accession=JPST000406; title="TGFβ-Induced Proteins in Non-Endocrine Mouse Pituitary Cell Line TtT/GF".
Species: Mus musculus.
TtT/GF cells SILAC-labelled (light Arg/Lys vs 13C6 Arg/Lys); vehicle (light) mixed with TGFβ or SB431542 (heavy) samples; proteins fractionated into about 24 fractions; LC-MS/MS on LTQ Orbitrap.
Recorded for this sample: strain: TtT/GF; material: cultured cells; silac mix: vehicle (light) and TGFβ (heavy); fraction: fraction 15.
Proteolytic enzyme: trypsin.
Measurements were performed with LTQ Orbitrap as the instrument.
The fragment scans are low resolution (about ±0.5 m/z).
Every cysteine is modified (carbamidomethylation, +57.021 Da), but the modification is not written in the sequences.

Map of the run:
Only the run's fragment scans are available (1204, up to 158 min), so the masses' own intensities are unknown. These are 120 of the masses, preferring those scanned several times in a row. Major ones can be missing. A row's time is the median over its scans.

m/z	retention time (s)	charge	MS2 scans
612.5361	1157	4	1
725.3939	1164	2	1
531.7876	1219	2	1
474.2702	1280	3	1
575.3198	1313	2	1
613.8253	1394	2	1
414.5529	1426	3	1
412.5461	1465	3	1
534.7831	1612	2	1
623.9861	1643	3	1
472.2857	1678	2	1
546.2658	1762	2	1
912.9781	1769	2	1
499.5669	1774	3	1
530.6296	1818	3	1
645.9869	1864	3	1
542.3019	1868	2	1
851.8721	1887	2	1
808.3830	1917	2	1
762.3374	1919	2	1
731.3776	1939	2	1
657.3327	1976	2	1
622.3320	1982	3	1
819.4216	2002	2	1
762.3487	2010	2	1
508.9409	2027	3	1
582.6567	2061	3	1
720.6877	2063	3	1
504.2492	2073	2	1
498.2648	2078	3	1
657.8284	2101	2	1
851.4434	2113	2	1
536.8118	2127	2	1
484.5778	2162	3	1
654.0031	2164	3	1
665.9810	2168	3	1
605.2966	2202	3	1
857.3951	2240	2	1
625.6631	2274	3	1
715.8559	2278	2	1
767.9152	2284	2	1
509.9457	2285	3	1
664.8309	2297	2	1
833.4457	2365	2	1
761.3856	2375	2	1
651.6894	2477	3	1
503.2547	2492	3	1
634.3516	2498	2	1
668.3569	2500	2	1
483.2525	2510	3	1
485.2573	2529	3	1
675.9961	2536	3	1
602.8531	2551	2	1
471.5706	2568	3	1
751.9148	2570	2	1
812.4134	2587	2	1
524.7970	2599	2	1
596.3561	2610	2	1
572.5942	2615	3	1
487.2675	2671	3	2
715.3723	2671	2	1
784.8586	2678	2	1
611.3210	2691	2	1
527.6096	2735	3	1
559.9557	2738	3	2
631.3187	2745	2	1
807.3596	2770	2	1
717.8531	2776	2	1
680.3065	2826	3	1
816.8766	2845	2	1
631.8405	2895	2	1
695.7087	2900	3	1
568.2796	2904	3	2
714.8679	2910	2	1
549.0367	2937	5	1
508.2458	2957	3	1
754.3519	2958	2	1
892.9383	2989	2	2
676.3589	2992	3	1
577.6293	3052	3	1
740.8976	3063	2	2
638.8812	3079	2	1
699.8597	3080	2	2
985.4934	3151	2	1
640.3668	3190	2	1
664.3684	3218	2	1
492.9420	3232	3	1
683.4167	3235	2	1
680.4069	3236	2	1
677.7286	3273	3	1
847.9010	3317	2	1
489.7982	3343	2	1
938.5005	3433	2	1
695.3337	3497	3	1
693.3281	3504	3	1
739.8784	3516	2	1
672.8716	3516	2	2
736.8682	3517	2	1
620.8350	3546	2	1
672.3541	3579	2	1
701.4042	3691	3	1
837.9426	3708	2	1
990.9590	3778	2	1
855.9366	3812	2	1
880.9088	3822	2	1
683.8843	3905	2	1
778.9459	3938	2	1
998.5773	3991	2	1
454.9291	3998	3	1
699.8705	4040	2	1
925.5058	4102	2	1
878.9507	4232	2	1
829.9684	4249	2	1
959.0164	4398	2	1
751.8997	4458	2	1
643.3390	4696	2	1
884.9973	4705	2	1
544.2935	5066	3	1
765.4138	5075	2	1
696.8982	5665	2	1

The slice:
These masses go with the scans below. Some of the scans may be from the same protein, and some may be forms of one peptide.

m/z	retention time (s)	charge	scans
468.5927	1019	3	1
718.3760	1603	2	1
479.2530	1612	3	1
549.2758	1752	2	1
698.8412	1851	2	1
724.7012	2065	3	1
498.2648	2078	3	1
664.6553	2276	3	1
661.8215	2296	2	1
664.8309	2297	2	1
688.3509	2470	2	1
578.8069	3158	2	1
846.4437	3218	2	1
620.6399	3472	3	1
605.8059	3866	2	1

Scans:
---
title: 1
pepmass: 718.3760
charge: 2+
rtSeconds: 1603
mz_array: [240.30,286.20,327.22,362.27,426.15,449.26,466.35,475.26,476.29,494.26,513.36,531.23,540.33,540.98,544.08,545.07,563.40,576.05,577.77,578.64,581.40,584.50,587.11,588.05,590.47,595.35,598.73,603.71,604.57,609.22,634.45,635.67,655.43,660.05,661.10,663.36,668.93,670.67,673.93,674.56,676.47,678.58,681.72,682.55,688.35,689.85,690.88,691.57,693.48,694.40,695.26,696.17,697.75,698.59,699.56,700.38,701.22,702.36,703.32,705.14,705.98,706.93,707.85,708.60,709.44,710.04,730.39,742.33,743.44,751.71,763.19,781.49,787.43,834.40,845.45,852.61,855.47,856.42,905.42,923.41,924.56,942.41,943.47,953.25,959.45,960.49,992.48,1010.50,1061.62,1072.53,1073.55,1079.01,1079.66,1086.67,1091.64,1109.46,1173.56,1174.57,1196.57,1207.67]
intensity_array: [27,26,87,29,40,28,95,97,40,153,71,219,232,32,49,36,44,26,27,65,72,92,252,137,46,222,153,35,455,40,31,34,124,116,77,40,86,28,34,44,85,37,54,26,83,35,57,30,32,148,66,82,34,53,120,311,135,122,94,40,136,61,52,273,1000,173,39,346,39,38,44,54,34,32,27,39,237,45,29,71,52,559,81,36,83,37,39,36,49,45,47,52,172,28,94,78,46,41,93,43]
First choice: VEGAHSLSAASVSSK(+6.02)
Estimated probability: 99%
From: OTU domain-containing protein 4 (Otud4, B2RRE7)
Peak identities: 240.30 [y2]; 286.20 [b3]; 327.22 [y3]; 466.35 [a5]; 494.26 [b5]; 513.36 [y5]; 540.33 [y11(2+)]; 581.40 [b6]; 584.50 [y6]; 595.35 [y13-H2O(2+)]; 604.57 [y13(2+)]; 655.43 [y7]; 660.05 [y14-H2O(2+)]; 668.93 [y14(2+)]; 694.40 [b7]; 695.26 [b7+i]; 709.44 [prec-H2O(2+)]; 742.33 [y8]; 743.44 [y8+i]; 781.49 [b8]; 834.40 [b9-H2O]; 855.47 [y9]; 856.42 [y9+i]; 905.42 [b10-H2O]; 923.41 [b10]; 942.41 [y10]; 943.47 [y10+i]; 992.48 [b11-H2O]; 1010.50 [b11]; 1061.62 [y11-H2O]; 1079.66 [y11]; 1091.64 [b12-H2O]; 1196.57 [b13]; 1207.67 [y13]

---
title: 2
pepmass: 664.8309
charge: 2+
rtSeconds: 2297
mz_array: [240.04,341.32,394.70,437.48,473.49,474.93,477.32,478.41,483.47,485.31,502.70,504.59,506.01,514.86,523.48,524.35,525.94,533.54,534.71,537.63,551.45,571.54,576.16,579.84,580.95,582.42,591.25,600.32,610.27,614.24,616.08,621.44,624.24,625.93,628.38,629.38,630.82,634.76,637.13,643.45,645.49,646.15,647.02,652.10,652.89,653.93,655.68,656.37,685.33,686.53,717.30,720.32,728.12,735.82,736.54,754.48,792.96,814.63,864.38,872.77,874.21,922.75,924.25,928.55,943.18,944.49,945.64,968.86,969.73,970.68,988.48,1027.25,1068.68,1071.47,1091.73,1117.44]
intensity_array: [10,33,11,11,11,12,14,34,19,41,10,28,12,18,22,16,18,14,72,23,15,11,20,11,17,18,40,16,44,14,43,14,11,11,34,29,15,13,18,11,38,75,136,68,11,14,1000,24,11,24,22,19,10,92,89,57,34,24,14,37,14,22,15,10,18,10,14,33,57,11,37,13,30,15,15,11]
First choice: EMVSQYLHTSK(+6.02)
Estimated probability: 99%
From: Protein diaphanous homolog 1 (Diaph1, O08808)
Peak identities: 341.32 [y3]; 478.41 [y4]; 485.31 [y8(2+)]; 655.68 [prec-H2O(2+)]; 736.54 [y6-H2O]; 754.48 [y6]; 969.73 [y8]; 970.68 [y8+i]; 988.48 [b8]; 1068.68 [y9]

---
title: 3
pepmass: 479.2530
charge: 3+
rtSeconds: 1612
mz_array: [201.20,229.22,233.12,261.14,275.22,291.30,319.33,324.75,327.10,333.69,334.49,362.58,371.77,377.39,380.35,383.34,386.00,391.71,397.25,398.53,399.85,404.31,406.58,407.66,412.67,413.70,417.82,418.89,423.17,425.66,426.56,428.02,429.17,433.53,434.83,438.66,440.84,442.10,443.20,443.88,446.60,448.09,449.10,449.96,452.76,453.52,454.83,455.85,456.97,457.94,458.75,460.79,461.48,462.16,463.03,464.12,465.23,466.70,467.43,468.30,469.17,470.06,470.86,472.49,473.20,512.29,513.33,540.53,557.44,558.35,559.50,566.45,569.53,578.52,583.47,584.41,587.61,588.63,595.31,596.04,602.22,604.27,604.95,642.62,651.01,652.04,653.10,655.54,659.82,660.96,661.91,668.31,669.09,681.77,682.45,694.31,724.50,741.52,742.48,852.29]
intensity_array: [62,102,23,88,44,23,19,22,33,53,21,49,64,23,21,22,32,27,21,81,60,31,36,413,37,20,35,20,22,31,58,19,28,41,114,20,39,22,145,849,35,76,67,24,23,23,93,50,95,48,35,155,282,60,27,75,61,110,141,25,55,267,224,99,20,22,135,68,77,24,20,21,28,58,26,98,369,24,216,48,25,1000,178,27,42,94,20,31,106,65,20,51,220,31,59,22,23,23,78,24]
Same neutral mass as scan 1, in a different charge state and at about the same time. Recurring here: that scan's b7, y5, y6, y8, y13(2+) and y14(2+).
First choice: VEGAHSLSAASVSSK(+6.02)
Estimated probability: 99%
From: OTU domain-containing protein 4 (Otud4, B2RRE7)
Peak identities: 229.22 [b2]; 513.33 [y5]; 584.41 [y6]; 604.27 [y13(2+)]; 669.09 [y14(2+)]; 694.31 [b7]; 742.48 [y8]

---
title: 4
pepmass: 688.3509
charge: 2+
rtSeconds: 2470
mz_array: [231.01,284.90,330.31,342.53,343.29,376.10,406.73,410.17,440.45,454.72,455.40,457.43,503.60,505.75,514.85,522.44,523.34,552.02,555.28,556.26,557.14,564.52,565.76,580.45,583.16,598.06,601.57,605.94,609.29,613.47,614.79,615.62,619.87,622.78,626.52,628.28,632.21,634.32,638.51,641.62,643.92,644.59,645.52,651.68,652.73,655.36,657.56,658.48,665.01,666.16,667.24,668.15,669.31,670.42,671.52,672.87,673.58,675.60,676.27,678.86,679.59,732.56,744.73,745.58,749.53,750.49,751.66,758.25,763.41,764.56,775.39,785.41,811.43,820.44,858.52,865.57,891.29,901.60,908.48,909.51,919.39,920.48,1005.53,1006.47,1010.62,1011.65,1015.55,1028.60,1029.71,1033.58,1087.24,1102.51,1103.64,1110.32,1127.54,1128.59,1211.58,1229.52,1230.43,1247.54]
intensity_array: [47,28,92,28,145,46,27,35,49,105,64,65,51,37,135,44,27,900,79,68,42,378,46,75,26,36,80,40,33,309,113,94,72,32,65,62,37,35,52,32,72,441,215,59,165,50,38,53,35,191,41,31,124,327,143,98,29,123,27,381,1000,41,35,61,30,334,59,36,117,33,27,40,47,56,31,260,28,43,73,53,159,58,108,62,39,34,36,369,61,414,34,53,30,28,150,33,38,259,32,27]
First choice: FTVYDHGVNPVK
Estimated probability: 99%
From: Tubby-related protein 3 (Tulp3, O88413)
Peak identities: 330.31 [b3-H2O]; 343.29 [y3]; 457.43 [y4]; 514.85 [y9(2+)]; 564.52 [y10(2+)]; 613.47 [y6]; 614.79 [y11(2+)]; 679.59 [prec-H2O(2+)]; 750.49 [y7]; 751.66 [y7+i]; 763.41 [b6]; 764.56 [b6+i]; 820.44 [b7]; 865.57 [y8]; 919.39 [b8]; 920.48 [b8+i]; 1005.53 [a9]; 1010.62 [y9-H2O]; 1015.55 [b9-H2O]; 1028.60 [y9]; 1029.71 [y9+i]; 1033.58 [b9]; 1127.54 [y10]; 1128.59 [y10+i]; 1229.52 [b11]; 1230.43 [b11+i]

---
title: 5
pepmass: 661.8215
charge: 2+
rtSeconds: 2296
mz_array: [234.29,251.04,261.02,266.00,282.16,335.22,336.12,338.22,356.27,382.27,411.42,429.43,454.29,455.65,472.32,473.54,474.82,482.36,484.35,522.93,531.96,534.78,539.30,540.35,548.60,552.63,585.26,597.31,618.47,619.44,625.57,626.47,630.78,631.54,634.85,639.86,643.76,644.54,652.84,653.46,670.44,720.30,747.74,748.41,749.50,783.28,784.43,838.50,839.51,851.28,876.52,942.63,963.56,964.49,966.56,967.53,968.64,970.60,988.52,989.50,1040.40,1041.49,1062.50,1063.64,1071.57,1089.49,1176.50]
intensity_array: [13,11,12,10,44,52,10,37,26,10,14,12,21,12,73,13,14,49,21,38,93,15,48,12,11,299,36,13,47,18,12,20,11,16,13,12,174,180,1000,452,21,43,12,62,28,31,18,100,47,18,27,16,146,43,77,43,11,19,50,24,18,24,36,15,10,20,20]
Relative to scan 2, the neutral mass is about 6.02 Da lighter. Shared peaks include scan 2's b8. Shifted by that mass, divided by the ion's charge: scan 2's y3 to 335.22, y4 to 472.32, y6 to 748.41, y8 to 963.56, y8(2+) to 482.36.
First choice: EMVSQYLHTSK
Estimated probability: 99%
From: Protein diaphanous homolog 1 (Diaph1, O08808)
Peak identities: 335.22 [y3]; 454.29 [y4-H2O]; 472.32 [y4]; 482.36 [y8(2+)]; 531.96 [y9(2+)]; 585.26 [y5]; 652.84 [prec-H2O(2+)]; 720.30 [b6-H2O]; 748.41 [y6]; 749.50 [y6+i]; 876.52 [y7]; 963.56 [y8]; 964.49 [y8+i]; 988.52 [b8]; 989.50 [b8+i]; 1062.50 [y9]; 1063.64 [y9+i]; 1089.49 [b9]

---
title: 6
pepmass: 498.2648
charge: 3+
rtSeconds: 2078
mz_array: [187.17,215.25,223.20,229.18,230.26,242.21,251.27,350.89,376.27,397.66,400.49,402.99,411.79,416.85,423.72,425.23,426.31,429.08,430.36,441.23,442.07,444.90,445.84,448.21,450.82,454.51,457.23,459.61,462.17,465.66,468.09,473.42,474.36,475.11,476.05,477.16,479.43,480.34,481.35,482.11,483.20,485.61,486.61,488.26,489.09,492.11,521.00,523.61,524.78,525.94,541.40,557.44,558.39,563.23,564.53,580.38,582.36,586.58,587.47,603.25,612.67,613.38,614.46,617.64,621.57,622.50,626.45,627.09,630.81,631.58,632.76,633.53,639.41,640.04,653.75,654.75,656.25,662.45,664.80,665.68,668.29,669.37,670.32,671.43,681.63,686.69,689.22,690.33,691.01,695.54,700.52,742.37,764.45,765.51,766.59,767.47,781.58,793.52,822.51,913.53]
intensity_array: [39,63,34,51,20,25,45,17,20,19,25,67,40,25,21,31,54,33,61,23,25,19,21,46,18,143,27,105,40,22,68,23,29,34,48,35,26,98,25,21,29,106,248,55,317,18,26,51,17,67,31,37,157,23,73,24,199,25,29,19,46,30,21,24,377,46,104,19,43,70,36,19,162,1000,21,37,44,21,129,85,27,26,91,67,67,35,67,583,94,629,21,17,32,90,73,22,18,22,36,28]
First choice: LTDIHGNALQYNK(+6.02)
Estimated probability: 99%
From: 3'(2'),5'-bisphosphate nucleotidase 1 (Bpnt1, Q9Z0S1)
Peak identities: 187.17 [a2]; 215.25 [b2]; 430.36 [y3]; 459.61 [b9-H2O(2+) or b9-NH3(2+)]; 558.39 [y4]; 580.38 [b5]; 582.36 [y10(2+)]; 640.04 [y11(2+)]; 690.33 [y12(2+)]; 742.37 [y6]; 822.51 [b8]; 913.53 [y8]

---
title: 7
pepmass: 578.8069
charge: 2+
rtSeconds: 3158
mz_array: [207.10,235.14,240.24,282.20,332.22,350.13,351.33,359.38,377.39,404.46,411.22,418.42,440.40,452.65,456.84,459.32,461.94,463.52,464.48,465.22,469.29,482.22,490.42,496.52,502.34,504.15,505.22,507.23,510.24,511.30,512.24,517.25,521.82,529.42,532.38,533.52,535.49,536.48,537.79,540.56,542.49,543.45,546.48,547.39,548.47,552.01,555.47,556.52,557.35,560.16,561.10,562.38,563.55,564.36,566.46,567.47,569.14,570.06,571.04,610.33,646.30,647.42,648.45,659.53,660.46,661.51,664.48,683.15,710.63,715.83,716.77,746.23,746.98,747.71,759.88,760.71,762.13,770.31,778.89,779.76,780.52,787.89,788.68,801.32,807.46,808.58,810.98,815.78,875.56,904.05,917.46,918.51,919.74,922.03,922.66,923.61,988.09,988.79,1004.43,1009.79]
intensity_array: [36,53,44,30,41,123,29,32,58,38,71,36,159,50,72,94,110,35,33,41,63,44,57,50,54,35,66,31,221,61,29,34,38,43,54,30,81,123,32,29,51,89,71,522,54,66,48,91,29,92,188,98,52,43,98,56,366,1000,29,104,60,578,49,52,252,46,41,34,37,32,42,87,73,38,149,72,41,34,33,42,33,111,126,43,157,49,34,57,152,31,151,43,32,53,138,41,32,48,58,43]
First choice: FSDFLGLHSK(+6.02)
Estimated probability: 99%
From: Sorting nexin-2 (Snx2, Q9CWK8)
Peak identities: 207.10 [a2]; 235.14 [b2]; 240.24 [y2]; 332.22 [b3-H2O]; 350.13 [b3]; 377.39 [y3]; 459.32 [b8(2+)]; 461.94 [y8(2+)]; 469.29 [a4]; 490.42 [y4]; 529.42 [y5-H2O]; 547.39 [y5]; 548.47 [y5+i]; 570.06 [prec-H2O(2+)]; 610.33 [b5]; 660.46 [y6]; 661.51 [y6+i]; 807.46 [y7]; 808.58 [y7+i]; 917.46 [b8]; 918.51 [b8+i]; 922.66 [y8]; 923.61 [y8+i]; 1004.43 [b9]

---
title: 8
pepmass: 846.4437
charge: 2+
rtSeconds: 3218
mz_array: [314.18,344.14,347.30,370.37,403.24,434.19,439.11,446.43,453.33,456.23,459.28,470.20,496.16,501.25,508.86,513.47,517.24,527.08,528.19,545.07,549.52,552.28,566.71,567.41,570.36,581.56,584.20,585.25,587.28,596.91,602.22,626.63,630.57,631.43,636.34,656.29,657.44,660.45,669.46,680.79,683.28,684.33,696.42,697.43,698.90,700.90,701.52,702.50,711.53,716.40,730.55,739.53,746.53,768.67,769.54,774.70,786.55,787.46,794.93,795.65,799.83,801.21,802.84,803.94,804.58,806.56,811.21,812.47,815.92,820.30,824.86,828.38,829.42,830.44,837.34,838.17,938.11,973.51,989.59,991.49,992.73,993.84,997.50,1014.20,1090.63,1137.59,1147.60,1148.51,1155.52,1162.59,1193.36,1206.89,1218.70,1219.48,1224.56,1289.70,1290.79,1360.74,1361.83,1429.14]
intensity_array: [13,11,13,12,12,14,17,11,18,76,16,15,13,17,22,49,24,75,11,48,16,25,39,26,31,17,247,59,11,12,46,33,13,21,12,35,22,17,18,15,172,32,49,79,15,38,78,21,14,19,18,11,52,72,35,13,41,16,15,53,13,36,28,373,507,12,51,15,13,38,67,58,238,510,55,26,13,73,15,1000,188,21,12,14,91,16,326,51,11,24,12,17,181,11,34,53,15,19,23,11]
First choice: SIMAAAGVPVVEGYHGK(+6.02)
Estimated probability: 99%
From: Methylcrotonoyl-CoA carboxylase subunit alpha, mitochondrial (Mccc1, Q99MR8)
Peak identities: 456.23 [b5-H2O]; 517.24 [a6]; 567.41 [y5]; 584.20 [b7-H2O]; 585.25 [b7-H2O+i]; 602.22 [b7]; 683.28 [b8-H2O]; 684.33 [b8-H2O+i]; 696.42 [y6]; 701.52 [b8]; 702.50 [b8+i]; 746.53 [y15(2+)]; 973.51 [y9-H2O]; 991.49 [y9]; 1090.63 [y10]; 1147.60 [y11]; 1148.51 [y11+i]; 1218.70 [y12]; 1289.70 [y13]; 1290.79 [y13+i]

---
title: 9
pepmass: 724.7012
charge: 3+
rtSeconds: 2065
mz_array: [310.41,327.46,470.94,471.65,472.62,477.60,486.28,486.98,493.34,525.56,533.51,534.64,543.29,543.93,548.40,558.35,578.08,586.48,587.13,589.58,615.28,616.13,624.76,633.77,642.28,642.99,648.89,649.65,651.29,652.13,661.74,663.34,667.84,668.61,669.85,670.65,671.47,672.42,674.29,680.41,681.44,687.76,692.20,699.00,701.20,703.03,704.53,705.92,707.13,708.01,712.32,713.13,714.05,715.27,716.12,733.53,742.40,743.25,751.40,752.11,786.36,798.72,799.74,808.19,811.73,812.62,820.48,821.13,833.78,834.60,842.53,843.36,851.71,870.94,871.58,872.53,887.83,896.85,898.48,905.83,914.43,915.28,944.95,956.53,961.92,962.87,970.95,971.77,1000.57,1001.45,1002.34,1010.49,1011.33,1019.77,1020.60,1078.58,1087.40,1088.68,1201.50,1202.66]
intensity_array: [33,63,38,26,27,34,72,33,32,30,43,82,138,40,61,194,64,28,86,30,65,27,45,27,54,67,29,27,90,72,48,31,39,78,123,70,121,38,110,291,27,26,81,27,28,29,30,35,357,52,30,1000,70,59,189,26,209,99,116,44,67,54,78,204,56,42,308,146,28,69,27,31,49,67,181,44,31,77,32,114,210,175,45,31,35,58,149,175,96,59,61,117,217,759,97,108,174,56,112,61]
First choice: K(+6.02)PLSTPGFHNSEEAISSSGSK(+6.02)
Estimated probability: 99%
From: Centrosomal protein of 170 kDa (Cep170, Q6A065)
Peak identities: 533.51 [b5]; 543.29 [b10(2+)]; 558.35 [y6]; 587.13 [b11(2+)]; 651.29 [b12(2+)]; 669.85 [y13(2+)]; 671.47 [y7]; 672.42 [y7+i]; 674.29 [b20(3+) or y20-H2O(3+)]; 680.41 [y20(3+)]; 707.13 [b13-H2O(2+)]; 716.12 [b13(2+)]; 742.40 [y8]; 743.25 [y8+i]; 751.40 [b14(2+)]; 808.19 [b15(2+)]; 820.48 [y16(2+)]; 834.60 [b8]; 871.58 [y9]; 872.53 [y9+i]; 914.43 [y18(2+)]; 970.95 [y19(2+)]; 1000.57 [y10]; 1001.45 [y10+i]; 1010.49 [b20(2+) or y20-H2O(2+)]; 1019.77 [y20(2+)]; 1087.40 [y11]; 1201.50 [y12]; 1202.66 [y12+i]

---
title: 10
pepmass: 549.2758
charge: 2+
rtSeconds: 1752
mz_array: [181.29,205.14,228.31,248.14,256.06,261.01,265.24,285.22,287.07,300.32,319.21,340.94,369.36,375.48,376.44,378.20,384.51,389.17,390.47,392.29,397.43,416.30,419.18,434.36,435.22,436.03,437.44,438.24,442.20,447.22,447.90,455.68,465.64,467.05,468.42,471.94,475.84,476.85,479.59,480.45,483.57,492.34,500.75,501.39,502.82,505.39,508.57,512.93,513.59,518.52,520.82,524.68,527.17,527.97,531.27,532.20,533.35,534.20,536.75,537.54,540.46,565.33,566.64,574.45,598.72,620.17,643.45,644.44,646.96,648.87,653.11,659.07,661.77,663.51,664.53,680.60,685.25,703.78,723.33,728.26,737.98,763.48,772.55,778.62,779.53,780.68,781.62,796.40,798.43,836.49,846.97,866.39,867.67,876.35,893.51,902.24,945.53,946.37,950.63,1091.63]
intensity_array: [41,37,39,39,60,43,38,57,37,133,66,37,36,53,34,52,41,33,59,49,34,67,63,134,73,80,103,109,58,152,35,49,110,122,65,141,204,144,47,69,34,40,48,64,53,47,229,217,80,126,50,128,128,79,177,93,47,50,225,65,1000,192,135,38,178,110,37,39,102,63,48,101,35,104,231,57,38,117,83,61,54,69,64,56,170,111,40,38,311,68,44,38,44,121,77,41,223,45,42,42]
First choice: FGNDVQHFK(+6.02)
Estimated probability: 99%
From: Growth factor receptor-bound protein 2 (Grb2, Q60631)
Peak identities: 205.14 [b2]; 300.32 [y2]; 319.21 [b3]; 416.30 [b4-H2O]; 434.36 [b4]; 437.44 [y3]; 475.84 [y8(2+)]; 533.35 [b5]; 540.46 [prec-H2O(2+)]; 565.33 [y4]; 643.45 [b6-H2O]; 644.44 [b6-NH3]; 664.53 [y5]; 779.53 [y6]; 780.68 [y6+i]; 798.43 [b7]; 893.51 [y7]; 945.53 [b8]; 946.37 [b8+i]; 950.63 [y8]

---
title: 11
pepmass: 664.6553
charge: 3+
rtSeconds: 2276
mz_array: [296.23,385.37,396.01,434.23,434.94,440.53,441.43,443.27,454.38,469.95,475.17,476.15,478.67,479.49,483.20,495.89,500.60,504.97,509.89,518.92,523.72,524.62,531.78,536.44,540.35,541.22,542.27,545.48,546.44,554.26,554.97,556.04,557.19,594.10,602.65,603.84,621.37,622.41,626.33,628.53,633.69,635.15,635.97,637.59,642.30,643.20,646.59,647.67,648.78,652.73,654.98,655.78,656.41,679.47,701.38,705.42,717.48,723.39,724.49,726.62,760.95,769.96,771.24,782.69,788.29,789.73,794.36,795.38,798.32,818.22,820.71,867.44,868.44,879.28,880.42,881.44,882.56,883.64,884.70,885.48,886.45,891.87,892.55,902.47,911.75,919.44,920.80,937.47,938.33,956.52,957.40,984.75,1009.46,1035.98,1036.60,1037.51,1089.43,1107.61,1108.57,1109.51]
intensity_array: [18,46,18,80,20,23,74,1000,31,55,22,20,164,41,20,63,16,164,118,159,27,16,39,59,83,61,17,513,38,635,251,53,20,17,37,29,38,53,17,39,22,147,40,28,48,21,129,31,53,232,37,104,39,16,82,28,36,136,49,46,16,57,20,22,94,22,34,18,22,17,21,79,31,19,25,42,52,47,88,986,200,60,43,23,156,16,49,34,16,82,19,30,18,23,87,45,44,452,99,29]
First choice: VASVAHSAPSEAPSCSPFGK(+6.02)
Estimated probability: 99%
From: 55 kDa erythrocyte membrane protein (Mpp1, P70290)
Peak identities: 443.27 [y8(2+)]; 509.89 [b11-H2O(2+)]; 518.92 [b11(2+)]; 545.48 [b12-H2O(2+)]; 554.26 [b12(2+)]; 635.15 [y12(2+)]; 646.59 [b14(2+)]; 701.38 [y6]; 723.39 [b8]; 724.49 [b8+i]; 769.96 [b16(2+)]; 788.29 [y7]; 867.44 [y8-H2O]; 885.48 [y8]; 886.45 [y8+i]; 911.75 [y18(2+) or b19-H2O(2+)]; 956.52 [y9]; 957.40 [y9+i]; 1036.60 [b11]; 1037.51 [b11+i]; 1107.61 [b12]; 1108.57 [b12+i]

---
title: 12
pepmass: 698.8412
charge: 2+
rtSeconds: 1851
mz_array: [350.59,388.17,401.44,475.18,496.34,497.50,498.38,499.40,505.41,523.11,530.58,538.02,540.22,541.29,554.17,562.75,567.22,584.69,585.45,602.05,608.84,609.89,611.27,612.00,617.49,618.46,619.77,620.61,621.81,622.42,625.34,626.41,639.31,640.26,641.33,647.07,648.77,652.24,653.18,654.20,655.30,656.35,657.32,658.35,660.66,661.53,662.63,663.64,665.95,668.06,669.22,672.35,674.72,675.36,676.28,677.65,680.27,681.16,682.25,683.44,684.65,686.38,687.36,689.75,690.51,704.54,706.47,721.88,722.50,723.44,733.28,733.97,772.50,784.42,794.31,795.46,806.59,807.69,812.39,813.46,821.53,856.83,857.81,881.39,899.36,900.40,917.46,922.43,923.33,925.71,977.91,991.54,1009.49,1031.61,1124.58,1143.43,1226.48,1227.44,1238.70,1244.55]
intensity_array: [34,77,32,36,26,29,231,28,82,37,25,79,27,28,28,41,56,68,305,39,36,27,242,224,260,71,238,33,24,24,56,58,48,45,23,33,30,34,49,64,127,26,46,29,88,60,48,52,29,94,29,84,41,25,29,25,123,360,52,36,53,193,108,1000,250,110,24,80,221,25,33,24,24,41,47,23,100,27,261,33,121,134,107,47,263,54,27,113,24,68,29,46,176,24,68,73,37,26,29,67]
First choice: SANDSTVHSPFTK(+6.02)
Estimated probability: 99%
From: Ubiquitin-associated protein 2-like (Ubap2l, Q80X50)
Peak identities: 388.17 [b4]; 401.44 [y3]; 475.18 [b5]; 498.38 [y4]; 499.40 [y4+i]; 505.41 [y9(2+)]; 585.45 [y5]; 619.77 [y11(2+)]; 655.30 [y12(2+)]; 657.32 [b7-H2O]; 675.36 [b7]; 689.75 [prec-H2O(2+)]; 722.50 [y6]; 723.44 [y6+i]; 794.31 [b8-H2O]; 812.39 [b8]; 813.46 [b8+i]; 821.53 [y7]; 881.39 [b9-H2O]; 899.36 [b9]; 900.40 [b9+i]; 922.43 [y8]; 923.33 [y8+i]; 991.54 [y9-H2O]; 1009.49 [y9]; 1124.58 [y10]; 1143.43 [b11]; 1238.70 [y11]; 1244.55 [b12]

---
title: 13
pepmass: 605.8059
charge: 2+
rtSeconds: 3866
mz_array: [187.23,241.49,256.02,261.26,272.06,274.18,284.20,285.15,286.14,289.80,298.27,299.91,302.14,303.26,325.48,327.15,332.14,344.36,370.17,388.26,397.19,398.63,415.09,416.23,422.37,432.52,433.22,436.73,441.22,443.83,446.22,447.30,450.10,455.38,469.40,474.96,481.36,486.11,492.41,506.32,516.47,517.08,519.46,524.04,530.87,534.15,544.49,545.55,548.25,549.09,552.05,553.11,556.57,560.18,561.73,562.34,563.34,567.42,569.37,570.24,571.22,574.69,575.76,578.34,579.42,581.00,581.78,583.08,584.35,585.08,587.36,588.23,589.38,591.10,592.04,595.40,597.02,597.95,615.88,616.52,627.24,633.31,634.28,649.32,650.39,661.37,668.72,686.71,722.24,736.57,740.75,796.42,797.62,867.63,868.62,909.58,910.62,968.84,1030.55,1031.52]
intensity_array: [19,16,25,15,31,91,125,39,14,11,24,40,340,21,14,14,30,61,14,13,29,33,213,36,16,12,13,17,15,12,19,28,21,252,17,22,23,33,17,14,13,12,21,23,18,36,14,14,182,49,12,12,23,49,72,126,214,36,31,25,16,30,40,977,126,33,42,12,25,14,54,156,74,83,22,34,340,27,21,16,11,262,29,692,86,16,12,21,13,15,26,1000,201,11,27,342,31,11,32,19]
First choice: DWLFAPHYR(+6.02)
Estimated probability: 99%
From: 26S proteasome non-ATPase regulatory subunit 6 (Psmd6, Q99JI4)
Peak identities: 274.18 [a2]; 284.20 [b2-H2O]; 302.14 [b2]; 344.36 [y2]; 397.19 [b3-H2O]; 415.09 [b3]; 416.23 [b3+i]; 455.38 [y7(2+)]; 481.36 [y3]; 548.25 [y8(2+)]; 562.34 [b4]; 578.34 [y4]; 579.42 [y4+i]; 597.02 [prec-H2O(2+)]; 633.31 [b5]; 634.28 [b5+i]; 649.32 [y5]; 650.39 [y5+i]; 796.42 [y6]; 909.58 [y7]; 910.62 [y7+i]; 1030.55 [b8]; 1031.52 [b8+i]

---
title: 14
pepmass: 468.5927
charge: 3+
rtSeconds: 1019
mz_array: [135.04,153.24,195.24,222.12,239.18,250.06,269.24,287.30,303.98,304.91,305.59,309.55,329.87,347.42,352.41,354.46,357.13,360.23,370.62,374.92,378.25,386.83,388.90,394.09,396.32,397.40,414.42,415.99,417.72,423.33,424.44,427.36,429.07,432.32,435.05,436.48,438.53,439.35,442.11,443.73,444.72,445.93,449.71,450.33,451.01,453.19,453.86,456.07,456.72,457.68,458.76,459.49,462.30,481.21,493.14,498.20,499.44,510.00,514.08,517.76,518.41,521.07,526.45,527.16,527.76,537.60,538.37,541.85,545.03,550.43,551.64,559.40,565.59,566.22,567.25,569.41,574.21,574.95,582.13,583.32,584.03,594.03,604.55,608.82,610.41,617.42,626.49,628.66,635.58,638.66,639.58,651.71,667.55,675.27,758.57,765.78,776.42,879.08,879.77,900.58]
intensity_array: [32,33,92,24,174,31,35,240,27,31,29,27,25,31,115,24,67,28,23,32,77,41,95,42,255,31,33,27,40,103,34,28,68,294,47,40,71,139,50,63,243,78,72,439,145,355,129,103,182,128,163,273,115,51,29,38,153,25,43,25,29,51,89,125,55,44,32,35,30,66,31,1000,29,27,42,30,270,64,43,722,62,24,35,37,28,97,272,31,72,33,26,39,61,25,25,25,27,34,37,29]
First choice: THLSLSHEPDK(+6.02)K(+6.02)
Estimated probability: 99%
From: Monofunctional C1-tetrahydrofolate synthase, mitochondrial (Mthfd1l, Q3V3R1)
Peak identities: 153.24 [y1]; 239.18 [b2]; 287.30 [y2]; 352.41 [b3]; 388.90 [b7(2+)]; 439.35 [b4]; 453.19 [b8(2+)]; 499.44 [y4]; 527.16 [y9(2+)]; 559.40 [b10(2+)]; 583.32 [y10(2+)]; 610.41 [y5-H2O]; 617.42 [b11-H2O(2+)]; 626.49 [b11(2+)]; 776.42 [b7]

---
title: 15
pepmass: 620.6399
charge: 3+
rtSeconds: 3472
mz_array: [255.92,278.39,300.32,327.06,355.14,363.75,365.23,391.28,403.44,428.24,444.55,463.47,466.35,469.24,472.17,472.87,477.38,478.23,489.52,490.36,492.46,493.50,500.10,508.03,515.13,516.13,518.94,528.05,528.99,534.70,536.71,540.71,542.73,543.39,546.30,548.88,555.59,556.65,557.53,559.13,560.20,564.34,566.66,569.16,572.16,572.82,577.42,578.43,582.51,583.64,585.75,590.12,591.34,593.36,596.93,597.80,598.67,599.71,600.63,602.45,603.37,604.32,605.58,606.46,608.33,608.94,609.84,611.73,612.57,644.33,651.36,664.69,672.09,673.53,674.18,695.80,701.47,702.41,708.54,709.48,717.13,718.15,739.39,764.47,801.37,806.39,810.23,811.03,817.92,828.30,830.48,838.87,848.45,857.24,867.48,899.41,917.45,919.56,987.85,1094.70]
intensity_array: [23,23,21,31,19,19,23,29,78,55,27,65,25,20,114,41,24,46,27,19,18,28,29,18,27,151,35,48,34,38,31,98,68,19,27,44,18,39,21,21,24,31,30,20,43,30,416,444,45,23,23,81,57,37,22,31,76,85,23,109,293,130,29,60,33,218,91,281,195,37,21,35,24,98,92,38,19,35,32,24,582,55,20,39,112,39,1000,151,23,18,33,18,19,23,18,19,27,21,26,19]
First choice: AGIWSEWSHPTAASTPR(+6.02)
Estimated probability: 99%
From: Cytokine receptor-like factor 1 (Crlf1, Q9JM58)
Peak identities: 428.24 [b4]; 466.35 [y4]; 472.17 [y9(2+)]; 516.13 [y10(2+)]; 540.71 [y14(3+)]; 578.43 [y15(3+)]; 599.71 [y11-H2O(2+)]; 608.33 [y6]; 608.94 [y11(2+)]; 644.33 [b6]; 673.53 [y12(2+)]; 717.13 [y13(2+)]; 801.37 [y14-NH3(2+) or y14-H2O(2+)]; 806.39 [y8]; 810.23 [y14(2+)]; 830.48 [b7]; 917.45 [b8]

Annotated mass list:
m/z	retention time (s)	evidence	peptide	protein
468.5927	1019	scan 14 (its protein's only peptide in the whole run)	THLSLSHEPDK(+6.02)K(+6.02)	Mthfd1l (rests on one peptide)
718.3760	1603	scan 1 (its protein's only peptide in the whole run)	VEGAHSLSAASVSSK(+6.02)	Otud4 (rests on one peptide)
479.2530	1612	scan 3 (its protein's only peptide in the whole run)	VEGAHSLSAASVSSK(+6.02)	Otud4 (rests on one peptide)
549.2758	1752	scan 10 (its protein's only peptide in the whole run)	FGNDVQHFK(+6.02)	Grb2 (rests on one peptide)
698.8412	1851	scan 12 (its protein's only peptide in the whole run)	SANDSTVHSPFTK(+6.02)	Ubap2l (rests on one peptide)
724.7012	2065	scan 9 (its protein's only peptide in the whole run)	K(+6.02)PLSTPGFHNSEEAISSSGSK(+6.02)	Cep170 (rests on one peptide)
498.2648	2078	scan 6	LTDIHGNALQYNK(+6.02)	Bpnt1
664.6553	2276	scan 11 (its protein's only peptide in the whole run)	VASVAHSAPSEAPSCSPFGK(+6.02)	Mpp1 (rests on one peptide)
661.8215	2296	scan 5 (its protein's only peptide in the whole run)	EMVSQYLHTSK	Diaph1 (rests on one peptide)
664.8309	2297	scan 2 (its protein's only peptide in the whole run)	EMVSQYLHTSK(+6.02)	Diaph1 (rests on one peptide)
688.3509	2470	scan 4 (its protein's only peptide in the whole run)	FTVYDHGVNPVK	Tulp3 (rests on one peptide)
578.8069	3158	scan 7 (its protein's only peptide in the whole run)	FSDFLGLHSK(+6.02)	Snx2 (rests on one peptide)
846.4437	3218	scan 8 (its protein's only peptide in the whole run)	SIMAAAGVPVVEGYHGK(+6.02)	Mccc1 (rests on one peptide)
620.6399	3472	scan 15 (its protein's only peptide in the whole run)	AGIWSEWSHPTAASTPR(+6.02)	Crlf1 (rests on one peptide)
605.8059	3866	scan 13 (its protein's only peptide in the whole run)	DWLFAPHYR(+6.02)	Psmd6 (rests on one peptide)